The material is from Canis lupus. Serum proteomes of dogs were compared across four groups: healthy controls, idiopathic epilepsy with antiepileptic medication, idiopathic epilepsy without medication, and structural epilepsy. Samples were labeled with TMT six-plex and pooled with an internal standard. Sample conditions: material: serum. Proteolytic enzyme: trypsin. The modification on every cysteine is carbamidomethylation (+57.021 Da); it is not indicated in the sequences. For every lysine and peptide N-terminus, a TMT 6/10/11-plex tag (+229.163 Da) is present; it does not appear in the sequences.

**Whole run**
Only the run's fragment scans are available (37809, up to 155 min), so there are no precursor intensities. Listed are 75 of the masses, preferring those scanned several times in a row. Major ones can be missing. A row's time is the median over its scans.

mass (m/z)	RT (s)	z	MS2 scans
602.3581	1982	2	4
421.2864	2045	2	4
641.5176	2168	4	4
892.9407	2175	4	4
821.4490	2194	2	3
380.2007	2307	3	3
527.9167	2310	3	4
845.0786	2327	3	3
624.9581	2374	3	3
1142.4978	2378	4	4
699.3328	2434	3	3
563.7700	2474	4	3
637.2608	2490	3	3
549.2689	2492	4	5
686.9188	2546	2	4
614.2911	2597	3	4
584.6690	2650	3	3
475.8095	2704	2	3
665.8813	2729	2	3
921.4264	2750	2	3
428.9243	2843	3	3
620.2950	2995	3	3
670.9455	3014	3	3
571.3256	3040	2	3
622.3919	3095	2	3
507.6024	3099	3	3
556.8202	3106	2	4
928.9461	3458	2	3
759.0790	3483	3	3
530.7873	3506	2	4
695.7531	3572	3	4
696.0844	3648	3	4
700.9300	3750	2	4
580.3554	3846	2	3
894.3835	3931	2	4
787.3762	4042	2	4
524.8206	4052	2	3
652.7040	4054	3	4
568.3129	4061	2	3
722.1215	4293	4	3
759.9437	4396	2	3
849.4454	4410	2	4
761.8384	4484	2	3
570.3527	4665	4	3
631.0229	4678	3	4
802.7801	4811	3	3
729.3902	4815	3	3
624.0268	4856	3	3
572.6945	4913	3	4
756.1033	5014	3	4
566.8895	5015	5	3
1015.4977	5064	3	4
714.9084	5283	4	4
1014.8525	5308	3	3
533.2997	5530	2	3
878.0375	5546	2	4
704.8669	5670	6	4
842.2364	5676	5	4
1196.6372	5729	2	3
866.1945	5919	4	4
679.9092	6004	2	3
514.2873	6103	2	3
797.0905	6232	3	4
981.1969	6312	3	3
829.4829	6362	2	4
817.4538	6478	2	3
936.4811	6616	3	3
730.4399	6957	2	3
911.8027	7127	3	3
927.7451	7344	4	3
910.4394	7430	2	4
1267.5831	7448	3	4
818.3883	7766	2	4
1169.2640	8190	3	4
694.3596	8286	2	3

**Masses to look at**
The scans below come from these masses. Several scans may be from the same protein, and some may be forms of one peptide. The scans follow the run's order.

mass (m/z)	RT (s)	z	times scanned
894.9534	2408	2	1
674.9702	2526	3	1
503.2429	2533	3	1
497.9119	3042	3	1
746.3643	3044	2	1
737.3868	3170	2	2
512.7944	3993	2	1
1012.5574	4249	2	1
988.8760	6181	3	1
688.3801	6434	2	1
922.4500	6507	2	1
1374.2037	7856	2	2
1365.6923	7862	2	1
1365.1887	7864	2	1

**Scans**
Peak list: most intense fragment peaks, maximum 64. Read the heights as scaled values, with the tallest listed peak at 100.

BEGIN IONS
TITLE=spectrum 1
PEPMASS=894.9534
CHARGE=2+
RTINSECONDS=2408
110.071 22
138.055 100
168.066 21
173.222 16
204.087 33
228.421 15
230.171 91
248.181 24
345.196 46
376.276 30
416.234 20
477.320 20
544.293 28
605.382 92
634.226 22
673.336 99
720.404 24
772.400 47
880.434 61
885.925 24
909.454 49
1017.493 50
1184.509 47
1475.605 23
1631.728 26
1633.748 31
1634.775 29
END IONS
Top candidate: DAQEVHCDGATK
Reliability: almost certain, 99%
Could also be: none found
Source protein: Biotinidase (BTD, A0A8I3PQM5)
Identified fragments: y1 at 376.28, y2 at 477.32, y4 at 605.38, y5 at 720.40, y6 at 880.43, y7 at 1017.49, b1 at 345.20, b2 at 416.23, b3 at 544.29, b4 at 673.34, b5 at 772.40, b6 at 909.45, b8 at 1184.51, precursor-H2O++ at 885.93, H immonium at 110.07, whole tag at 230.17

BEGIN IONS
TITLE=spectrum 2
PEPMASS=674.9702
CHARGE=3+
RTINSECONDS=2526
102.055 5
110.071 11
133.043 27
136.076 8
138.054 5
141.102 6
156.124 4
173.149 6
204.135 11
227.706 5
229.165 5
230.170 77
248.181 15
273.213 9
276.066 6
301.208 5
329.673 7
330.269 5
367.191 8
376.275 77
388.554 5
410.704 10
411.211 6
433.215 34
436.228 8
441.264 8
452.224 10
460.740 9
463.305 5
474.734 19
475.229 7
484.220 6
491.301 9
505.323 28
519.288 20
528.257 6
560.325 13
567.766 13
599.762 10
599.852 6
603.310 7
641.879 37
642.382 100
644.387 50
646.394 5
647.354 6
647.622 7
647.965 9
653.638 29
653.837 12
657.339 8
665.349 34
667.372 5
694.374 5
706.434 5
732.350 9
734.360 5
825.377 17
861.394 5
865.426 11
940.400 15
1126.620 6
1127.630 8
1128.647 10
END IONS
Top candidate: unassigned

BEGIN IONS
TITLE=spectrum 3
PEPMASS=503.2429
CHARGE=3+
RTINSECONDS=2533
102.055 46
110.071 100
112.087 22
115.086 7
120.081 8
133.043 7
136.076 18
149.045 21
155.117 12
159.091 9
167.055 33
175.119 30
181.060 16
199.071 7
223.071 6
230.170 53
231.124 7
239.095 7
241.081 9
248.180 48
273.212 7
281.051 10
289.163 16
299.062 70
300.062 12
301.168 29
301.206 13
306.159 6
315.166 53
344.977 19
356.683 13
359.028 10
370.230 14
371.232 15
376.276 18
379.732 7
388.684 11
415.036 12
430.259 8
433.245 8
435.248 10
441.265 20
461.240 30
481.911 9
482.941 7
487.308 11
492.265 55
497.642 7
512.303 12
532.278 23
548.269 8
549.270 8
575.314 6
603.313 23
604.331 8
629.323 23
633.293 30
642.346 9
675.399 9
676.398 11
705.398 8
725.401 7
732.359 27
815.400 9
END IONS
Top candidate: FDHM[+15.9949]VTNENR
Reliability: highly likely, 95%
Could also be: none found
Source protein: a variant or close relative of Adiponectin A (C1QB, J9P1G2)
Identified fragments: y1 at 175.12, y2 at 289.16, y5 at 633.29, y6 at 732.36, b2 at 492.27, b3 at 629.32, b3++ at 315.17, b4++ at 388.68, y7-CH4SO at 815.40, b3-H2O++ at 306.16, precursor-CH4SO+++ at 481.91, E immonium at 102.06, H immonium at 110.07, R-NH3 immonium at 112.09, F immonium at 120.08, whole tag at 230.17

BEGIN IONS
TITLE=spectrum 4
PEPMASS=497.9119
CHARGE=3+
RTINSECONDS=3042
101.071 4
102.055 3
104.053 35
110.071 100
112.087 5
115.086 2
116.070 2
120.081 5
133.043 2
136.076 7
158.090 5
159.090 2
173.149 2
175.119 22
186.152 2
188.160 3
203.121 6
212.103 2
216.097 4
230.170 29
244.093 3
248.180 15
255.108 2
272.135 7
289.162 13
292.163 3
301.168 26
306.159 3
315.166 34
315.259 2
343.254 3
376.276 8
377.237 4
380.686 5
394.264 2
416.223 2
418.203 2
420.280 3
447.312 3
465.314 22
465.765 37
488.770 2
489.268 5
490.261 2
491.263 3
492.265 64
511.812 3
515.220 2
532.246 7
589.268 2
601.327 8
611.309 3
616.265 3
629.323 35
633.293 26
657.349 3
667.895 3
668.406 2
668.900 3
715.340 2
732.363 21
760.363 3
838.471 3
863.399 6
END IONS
Against scan 3, the neutral mass is about 15.99 Da lighter. Recurring here: scan 3's b2, b3, b3++, y1, y2, y5 and y6. Shifted by that mass, divided by the ion's charge: scan 3's b4++ to 380.69.
Top candidate: FDHMVTNENR
Reliability: almost certain, 99%
Could also be: none found
Source protein: a variant or close relative of Adiponectin A (C1QB, J9P1G2)
Identified fragments: y1 at 175.12, y2 at 289.16, y3 at 418.20, y4 at 532.25, y5 at 633.29, y6 at 732.36, y7 at 863.40, b1 at 377.24, b2 at 492.27, b3 at 629.32, b3++ at 315.17, b4 at 760.36, b4++ at 380.69, y1-NH3 at 158.09, y2-NH3 at 272.14, y4-NH3 at 515.22, y5-NH3 at 616.27, y6-NH3 at 715.34, b3-H2O at 611.31, b3-H2O++ at 306.16, a3 at 601.33, int(TN) at 216.10, int(NE) at 244.09, E immonium at 102.06, M immonium at 104.05, H immonium at 110.07, R-NH3 immonium at 112.09, F immonium at 120.08, whole tag at 230.17

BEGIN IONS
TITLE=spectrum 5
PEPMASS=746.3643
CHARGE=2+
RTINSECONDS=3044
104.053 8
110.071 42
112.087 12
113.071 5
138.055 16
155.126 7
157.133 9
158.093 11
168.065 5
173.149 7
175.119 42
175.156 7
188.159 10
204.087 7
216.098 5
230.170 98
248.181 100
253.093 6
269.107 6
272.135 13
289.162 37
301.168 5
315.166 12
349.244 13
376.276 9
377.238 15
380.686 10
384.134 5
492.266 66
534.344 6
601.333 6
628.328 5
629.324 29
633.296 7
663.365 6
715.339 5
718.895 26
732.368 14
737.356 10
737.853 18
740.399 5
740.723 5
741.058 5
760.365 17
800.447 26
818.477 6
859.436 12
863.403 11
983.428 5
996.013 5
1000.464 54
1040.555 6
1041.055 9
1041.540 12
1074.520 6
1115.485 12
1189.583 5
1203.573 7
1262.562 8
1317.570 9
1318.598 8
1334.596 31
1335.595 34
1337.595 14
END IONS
The same neutral mass as scan 4, at another charge and at about the same time. The peaks in common include that scan's b2, b3, b4, y1, y2, y5, y6 and y7.
Top candidate: FDHMVTNENR
Reliability: almost certain, 99%
Could also be: none found
Source protein: a variant or close relative of Adiponectin A (C1QB, J9P1G2)
Identified fragments: y1 at 175.12, y2 at 289.16, y5 at 633.30, y6 at 732.37, y7 at 863.40, y8 at 1000.46, y9 at 1115.49, b1 at 377.24, b2 at 492.27, b3 at 629.32, b4 at 760.37, b5 at 859.44, b7 at 1074.52, b8 at 1203.57, y1-NH3 at 158.09, y2-NH3 at 272.14, y6-NH3 at 715.34, y8-NH3 at 983.43, a1 at 349.24, a3 at 601.33, precursor-H2O++ at 737.36, precursor-NH3++ at 737.85, int(TN) at 216.10, int(DH) at 253.09, int(HM) at 269.11, int(VTN) at 315.17, int(DHM) at 384.13, M immonium at 104.05, H immonium at 110.07, R-NH3 immonium at 112.09, whole tag at 230.17

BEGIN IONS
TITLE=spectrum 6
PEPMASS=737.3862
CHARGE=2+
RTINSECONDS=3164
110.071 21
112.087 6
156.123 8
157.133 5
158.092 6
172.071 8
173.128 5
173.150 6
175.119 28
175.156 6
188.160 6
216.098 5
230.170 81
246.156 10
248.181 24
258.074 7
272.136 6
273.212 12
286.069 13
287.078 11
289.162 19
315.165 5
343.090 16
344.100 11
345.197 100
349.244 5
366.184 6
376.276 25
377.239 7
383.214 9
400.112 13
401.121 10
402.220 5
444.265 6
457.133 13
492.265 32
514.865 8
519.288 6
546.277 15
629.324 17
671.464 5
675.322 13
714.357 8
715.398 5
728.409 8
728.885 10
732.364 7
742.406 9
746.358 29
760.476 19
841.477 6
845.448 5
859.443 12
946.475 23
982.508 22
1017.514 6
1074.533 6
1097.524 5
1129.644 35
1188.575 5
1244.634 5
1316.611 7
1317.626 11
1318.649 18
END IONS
Top candidate: FDHIVTNENR
Reliability: almost certain, 99%
Could also be: none found
Source protein: Adiponectin A (C1QB, J9P1G2)
Identified fragments: y1 at 175.12, y2 at 289.16, y6 at 732.36, y7 at 845.45, y8 at 982.51, y9 at 1097.52, b1 at 377.24, b2 at 492.27, b3 at 629.32, b4 at 742.41, b5 at 841.48, y1-NH3 at 158.09, y2-NH3 at 272.14, y6-H2O at 714.36, a1 at 349.24, int(VTN) at 315.17, H immonium at 110.07, R-NH3 immonium at 112.09, whole tag at 230.17

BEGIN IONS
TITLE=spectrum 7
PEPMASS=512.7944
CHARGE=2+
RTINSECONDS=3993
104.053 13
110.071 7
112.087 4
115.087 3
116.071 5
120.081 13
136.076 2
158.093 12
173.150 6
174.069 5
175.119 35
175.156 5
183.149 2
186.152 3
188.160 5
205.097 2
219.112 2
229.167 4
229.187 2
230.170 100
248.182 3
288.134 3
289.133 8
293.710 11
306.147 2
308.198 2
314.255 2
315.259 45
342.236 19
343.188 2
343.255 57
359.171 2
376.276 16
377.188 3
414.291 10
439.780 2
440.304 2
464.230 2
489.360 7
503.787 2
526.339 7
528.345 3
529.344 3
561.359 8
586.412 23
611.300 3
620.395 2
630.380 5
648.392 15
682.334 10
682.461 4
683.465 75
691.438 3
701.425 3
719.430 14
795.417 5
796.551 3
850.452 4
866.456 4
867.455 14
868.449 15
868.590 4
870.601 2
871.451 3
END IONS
Top candidate: IAFSAMR
Reliability: almost certain, 99%
Could also be: none found
Source protein: Adiponectin A (C1QB, J9P1G2)
Identified fragments: y1 at 175.12, y4 at 464.23, y5 at 611.30, y6 at 682.33, b1 at 343.26, b2 at 414.29, b3 at 561.36, b4 at 648.39, b5 at 719.43, y1-NH3 at 158.09, y2-NH3 at 289.13, b4-H2O at 630.38, b5-H2O at 701.43, a1 at 315.26, a4 at 620.40, a5 at 691.44, precursor-H2O++ at 503.79, int(AFS-H2O) at 288.13, int(AFS) at 306.15, M immonium at 104.05, R-NH3 immonium at 112.09, F immonium at 120.08, whole tag at 230.17

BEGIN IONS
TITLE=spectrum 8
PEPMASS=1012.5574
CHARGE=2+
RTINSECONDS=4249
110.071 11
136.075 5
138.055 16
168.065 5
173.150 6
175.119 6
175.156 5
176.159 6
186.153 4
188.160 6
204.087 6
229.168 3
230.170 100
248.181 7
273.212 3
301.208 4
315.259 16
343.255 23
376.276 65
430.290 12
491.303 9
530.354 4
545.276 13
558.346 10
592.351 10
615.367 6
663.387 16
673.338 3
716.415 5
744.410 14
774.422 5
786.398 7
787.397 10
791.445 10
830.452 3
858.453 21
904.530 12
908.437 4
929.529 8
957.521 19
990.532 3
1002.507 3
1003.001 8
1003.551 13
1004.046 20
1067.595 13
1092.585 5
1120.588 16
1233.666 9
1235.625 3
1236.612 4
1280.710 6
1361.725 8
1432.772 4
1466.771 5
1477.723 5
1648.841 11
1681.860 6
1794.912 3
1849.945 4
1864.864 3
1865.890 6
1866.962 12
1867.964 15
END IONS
Top candidate: LSQGENVYLQATDK
Reliability: almost certain, 99%
Could also be: none found
Source protein: Adiponectin A (C1QB, J9P1G2)
Identified fragments: y1 at 376.28, y2 at 491.30, y3 at 592.35, y4 at 663.39, y5 at 791.45, y6 at 904.53, y7 at 1067.60, y9 at 1280.71, y11 at 1466.77, y13 at 1681.86, b1 at 343.26, b2 at 430.29, b3 at 558.35, b4 at 615.37, b5 at 744.41, b6 at 858.45, b7 at 957.52, b8 at 1120.59, b9 at 1233.67, b10 at 1361.73, b11 at 1432.77, b13 at 1648.84, y5-NH3 at 774.42, a1 at 315.26, a3 at 530.35, a5 at 716.42, a6 at 830.45, a7 at 929.53, a8 at 1092.59, precursor-H2O++ at 1003.55, precursor-NH3++ at 1004.05, Y immonium at 136.08, whole tag at 230.17

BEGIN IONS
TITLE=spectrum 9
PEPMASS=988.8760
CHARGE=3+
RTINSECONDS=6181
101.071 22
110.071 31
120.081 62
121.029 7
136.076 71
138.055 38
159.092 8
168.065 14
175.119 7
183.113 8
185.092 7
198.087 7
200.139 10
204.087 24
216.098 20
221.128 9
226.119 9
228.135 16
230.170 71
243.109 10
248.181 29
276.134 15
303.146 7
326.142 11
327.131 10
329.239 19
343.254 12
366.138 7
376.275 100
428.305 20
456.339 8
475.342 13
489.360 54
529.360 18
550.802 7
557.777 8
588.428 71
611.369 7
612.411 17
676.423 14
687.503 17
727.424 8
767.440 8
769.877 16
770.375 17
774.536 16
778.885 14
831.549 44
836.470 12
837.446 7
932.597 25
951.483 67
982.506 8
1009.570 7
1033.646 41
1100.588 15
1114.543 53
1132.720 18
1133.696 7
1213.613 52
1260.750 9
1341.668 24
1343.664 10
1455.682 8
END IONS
Top candidate: VVTFCDYVQNTFQVTTGSVVLK selected as M+1
Reliability: almost certain, 98%
Could also be: none found
Source protein: Adiponectin A (C1QB, J9P1G2)
Identified fragments: y1 at 376.28, y2 at 489.36, y3 at 588.43, y4 at 687.50, y5 at 774.54, y6 at 831.55, y7 at 932.60, y8 at 1033.65, y9 at 1132.72, b1 at 329.24, b2 at 428.31, b3 at 529.36, b4 at 676.42, b6 at 951.48, b7 at 1114.54, b8 at 1213.61, b9 at 1341.67, int(NT-H2O) at 198.09, int(VQ-CO) at 200.14, int(NT) at 216.10, int(VQ) at 228.14, int(QN) at 243.11, int(FQ) at 276.13, Q immonium at 101.07, F immonium at 120.08, Y immonium at 136.08, whole tag at 230.17

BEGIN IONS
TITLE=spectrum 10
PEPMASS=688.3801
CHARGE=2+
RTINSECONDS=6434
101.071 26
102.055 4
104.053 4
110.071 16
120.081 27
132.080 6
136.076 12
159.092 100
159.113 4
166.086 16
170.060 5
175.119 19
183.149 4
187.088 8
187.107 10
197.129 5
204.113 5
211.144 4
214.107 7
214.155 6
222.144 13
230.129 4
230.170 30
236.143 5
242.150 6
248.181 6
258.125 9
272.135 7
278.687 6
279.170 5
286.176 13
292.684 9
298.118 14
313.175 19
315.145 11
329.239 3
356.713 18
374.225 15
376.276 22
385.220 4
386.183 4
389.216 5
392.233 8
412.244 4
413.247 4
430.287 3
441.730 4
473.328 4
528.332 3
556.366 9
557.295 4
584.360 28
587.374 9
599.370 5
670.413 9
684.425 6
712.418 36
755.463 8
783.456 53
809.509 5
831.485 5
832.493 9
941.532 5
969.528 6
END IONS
Top candidate: no peptide assigned

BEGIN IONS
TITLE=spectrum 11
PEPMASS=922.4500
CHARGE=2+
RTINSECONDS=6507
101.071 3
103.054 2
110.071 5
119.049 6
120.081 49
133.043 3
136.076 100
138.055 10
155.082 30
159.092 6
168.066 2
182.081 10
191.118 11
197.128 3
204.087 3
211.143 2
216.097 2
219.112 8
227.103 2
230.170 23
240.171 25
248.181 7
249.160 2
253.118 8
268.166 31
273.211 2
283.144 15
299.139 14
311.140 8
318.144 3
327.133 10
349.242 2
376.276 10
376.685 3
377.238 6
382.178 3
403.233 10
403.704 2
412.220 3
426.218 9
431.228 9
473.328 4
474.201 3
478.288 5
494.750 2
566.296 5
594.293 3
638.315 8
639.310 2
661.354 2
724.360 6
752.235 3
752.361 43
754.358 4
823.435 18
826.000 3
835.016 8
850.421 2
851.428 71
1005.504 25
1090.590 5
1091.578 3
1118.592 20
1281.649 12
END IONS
Top candidate: FTCNVPGIYYFAY
Reliability: almost certain, 99%
Could also be: none found
Source protein: Adiponectin A (C1QB, J9P1G2)
Identified fragments: y1 at 182.08, y2 at 253.12, b1 at 377.24, b2 at 478.29, b3 at 638.32, b4 at 752.36, b5 at 851.43, b7 at 1005.50, b8 at 1118.59, b9 at 1281.65, y3-H2O at 382.18, a1 at 349.24, a4 at 724.36, a5 at 823.44, a8 at 1090.59, int(PG) at 155.08, int(FA-CO) at 191.12, int(VP) at 197.13, int(FA) at 219.11, int(PGI) at 268.17, int(YF-CO) at 283.14, int(YY-CO) at 299.14, int(YF) at 311.14, int(YY) at 327.13, int(PGIY) at 431.23, int(YYF) at 474.20, int(PGIYY) at 594.29, F immonium at 120.08, C(cam) immonium at 133.04, Y immonium at 136.08, whole tag at 230.17

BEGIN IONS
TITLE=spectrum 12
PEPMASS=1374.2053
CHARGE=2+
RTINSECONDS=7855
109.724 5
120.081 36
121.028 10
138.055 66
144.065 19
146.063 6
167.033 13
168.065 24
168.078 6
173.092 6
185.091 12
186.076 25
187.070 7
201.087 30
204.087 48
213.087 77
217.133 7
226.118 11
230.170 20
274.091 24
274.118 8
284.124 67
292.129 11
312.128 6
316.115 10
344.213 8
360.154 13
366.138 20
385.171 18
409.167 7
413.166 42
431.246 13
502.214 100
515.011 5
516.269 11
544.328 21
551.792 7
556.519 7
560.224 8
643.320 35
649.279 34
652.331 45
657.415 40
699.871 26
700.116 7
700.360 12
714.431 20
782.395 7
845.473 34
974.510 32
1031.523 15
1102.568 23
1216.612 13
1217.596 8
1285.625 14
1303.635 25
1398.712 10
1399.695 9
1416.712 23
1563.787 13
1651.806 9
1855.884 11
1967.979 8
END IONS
Top candidate: NSLLGMEGANSIFSGFLLFP[+15.9949]DAEA selected as M+2
Reliability: more likely than not, 70%
Could also be: none found
Source protein: Adiponectin A (C1QB, J9P1G2), if the peptide is right
Identified fragments: b1 at 344.21, b2 at 431.25, b3 at 544.33, b4 at 657.42, b5 at 714.43, b6 at 845.47, b7 at 974.51, b8 at 1031.52, b9 at 1102.57, b10 at 1216.61, b11 at 1303.64, b12 at 1416.71, b13 at 1563.79, b17 at 1967.98, y2-H2O at 201.09, b11-H2O at 1285.63, b12-H2O at 1398.71, b12-NH3 at 1399.70, int(FSG-H2O) at 274.12, int(FSG) at 292.13, F immonium at 120.08, whole tag at 230.17

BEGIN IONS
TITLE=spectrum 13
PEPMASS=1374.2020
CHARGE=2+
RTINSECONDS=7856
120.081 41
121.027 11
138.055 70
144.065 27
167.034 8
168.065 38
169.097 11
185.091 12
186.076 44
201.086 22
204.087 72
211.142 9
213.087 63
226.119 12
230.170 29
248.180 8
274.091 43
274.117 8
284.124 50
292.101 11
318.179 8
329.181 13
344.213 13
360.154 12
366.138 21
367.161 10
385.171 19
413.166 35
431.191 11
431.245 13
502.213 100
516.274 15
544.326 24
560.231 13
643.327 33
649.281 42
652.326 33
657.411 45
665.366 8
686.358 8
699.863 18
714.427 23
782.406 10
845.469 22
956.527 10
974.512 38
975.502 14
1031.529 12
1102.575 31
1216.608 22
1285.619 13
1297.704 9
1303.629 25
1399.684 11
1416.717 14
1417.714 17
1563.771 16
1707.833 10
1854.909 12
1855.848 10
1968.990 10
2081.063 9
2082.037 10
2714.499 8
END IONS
Top candidate: NSLLGMEGANSIFSGFLLFP[+15.9949]DAEA selected as M+2
Reliability: more likely than not, 70%
Could also be: none found
Source protein: Adiponectin A (C1QB, J9P1G2), if the peptide is right
Identified fragments: b1 at 344.21, b2 at 431.25, b3 at 544.33, b4 at 657.41, b5 at 714.43, b6 at 845.47, b7 at 974.51, b8 at 1031.53, b9 at 1102.58, b10 at 1216.61, b11 at 1303.63, b12 at 1416.72, b13 at 1563.77, b15 at 1707.83, b16 at 1854.91, b18 at 2081.06, y2-H2O at 201.09, b11-H2O at 1285.62, b12-NH3 at 1399.68, int(GFL) at 318.18, int(LGME) at 431.19, F immonium at 120.08, whole tag at 230.17, b12 M+1 at 1417.71

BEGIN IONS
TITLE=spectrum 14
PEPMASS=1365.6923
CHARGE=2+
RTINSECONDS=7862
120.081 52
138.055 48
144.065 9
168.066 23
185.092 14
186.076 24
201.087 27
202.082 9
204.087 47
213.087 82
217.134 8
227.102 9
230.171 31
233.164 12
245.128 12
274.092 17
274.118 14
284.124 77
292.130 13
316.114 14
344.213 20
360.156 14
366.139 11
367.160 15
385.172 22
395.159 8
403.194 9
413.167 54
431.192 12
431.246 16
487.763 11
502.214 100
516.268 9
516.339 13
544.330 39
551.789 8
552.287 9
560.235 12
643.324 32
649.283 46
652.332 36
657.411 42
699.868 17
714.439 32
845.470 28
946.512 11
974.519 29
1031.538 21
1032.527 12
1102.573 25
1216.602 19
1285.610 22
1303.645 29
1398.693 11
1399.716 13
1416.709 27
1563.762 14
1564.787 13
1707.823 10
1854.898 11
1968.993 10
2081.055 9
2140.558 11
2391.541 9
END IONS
Top candidate: NSLLGMEGANSIFSGFLLFPDAEA selected as M+1
Reliability: almost certain, 99%
Could also be: none found
Source protein: Adiponectin A (C1QB, J9P1G2)
Identified fragments: y5 at 502.21, y6 at 649.28, b1 at 344.21, b2 at 431.25, b3 at 544.33, b4 at 657.41, b5 at 714.44, b6 at 845.47, b7 at 974.52, b8 at 1031.54, b9 at 1102.57, b10 at 1216.60, b11 at 1303.65, b12 at 1416.71, b16 at 1854.90, b18 at 2081.06, y2-H2O at 201.09, b12-NH3 at 1399.72, a3 at 516.34, int(PD-CO) at 185.09, int(NS) at 202.08, int(PD) at 213.09, int(FP-CO) at 217.13, int(FP) at 245.13, int(FSG-H2O) at 274.12, int(PDA) at 284.12, int(FSG) at 292.13, int(DAE) at 316.11, int(FPD) at 360.16, int(PDAE) at 413.17, int(LGME) at 431.19, F immonium at 120.08, whole tag at 230.17

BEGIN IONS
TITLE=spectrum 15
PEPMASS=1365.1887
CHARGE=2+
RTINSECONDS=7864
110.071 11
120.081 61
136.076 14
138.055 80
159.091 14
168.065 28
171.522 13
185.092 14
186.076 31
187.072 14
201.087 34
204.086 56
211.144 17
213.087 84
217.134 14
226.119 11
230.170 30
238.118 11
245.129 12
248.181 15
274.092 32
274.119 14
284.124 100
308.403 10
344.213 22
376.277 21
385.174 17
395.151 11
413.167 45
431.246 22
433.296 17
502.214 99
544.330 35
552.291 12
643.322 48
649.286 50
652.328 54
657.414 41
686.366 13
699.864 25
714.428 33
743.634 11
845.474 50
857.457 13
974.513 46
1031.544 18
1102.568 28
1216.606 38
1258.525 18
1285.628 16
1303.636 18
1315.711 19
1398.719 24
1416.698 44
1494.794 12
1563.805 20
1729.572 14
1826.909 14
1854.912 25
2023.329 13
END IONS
Top candidate: NSLLGMEGANSIFSGFLLFPDAEA
Reliability: almost certain, 99%
Could also be: none found
Source protein: Adiponectin A (C1QB, J9P1G2)
Identified fragments: y5 at 502.21, y6 at 649.29, b1 at 344.21, b2 at 431.25, b3 at 544.33, b4 at 657.41, b5 at 714.43, b6 at 845.47, b7 at 974.51, b8 at 1031.54, b9 at 1102.57, b10 at 1216.61, b11 at 1303.64, b13 at 1563.81, b16 at 1854.91, y2-H2O at 201.09, y8-H2O at 857.46, b11-H2O at 1285.63, b12-H2O at 1398.72, int(PD-CO) at 185.09, int(EG) at 187.07, int(PD) at 213.09, int(FP-CO) at 217.13, int(FP) at 245.13, int(PDA) at 284.12, int(PDAE) at 413.17, F immonium at 120.08, whole tag at 230.17

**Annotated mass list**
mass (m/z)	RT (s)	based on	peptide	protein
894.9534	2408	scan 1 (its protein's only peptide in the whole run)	DAQEVHCDGATK	BTD (rests on one peptide)
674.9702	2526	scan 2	unknown	-
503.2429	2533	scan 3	FDHM[+15.9949]VTNENR	a variant or close relative of C1QB
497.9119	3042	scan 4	FDHMVTNENR	a variant or close relative of C1QB
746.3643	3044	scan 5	FDHMVTNENR	a variant or close relative of C1QB
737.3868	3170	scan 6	FDHIVTNENR	C1QB
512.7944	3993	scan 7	IAFSAMR	C1QB
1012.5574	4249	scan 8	LSQGENVYLQATDK	C1QB
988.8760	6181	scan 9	VVTFCDYVQNTFQVTTGSVVLK selected as M+1	C1QB
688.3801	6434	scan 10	unknown	-
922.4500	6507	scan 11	FTCNVPGIYYFAY	C1QB
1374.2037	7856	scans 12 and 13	NSLLGMEGANSIFSGFLLFP[+15.9949]DAEA selected as M+2 (uncertain)	C1QB, if the peptide is right
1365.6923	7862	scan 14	NSLLGMEGANSIFSGFLLFPDAEA selected as M+1	C1QB
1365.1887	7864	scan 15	NSLLGMEGANSIFSGFLLFPDAEA	C1QB

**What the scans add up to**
- Scans 3, 4, 5, 6, 7, 8, 9, 11, 14 and 15: 7 peptides of Adiponectin A (C1QB, J9P1G2) or of its close relatives. Scans 12 and 13 may belong here too.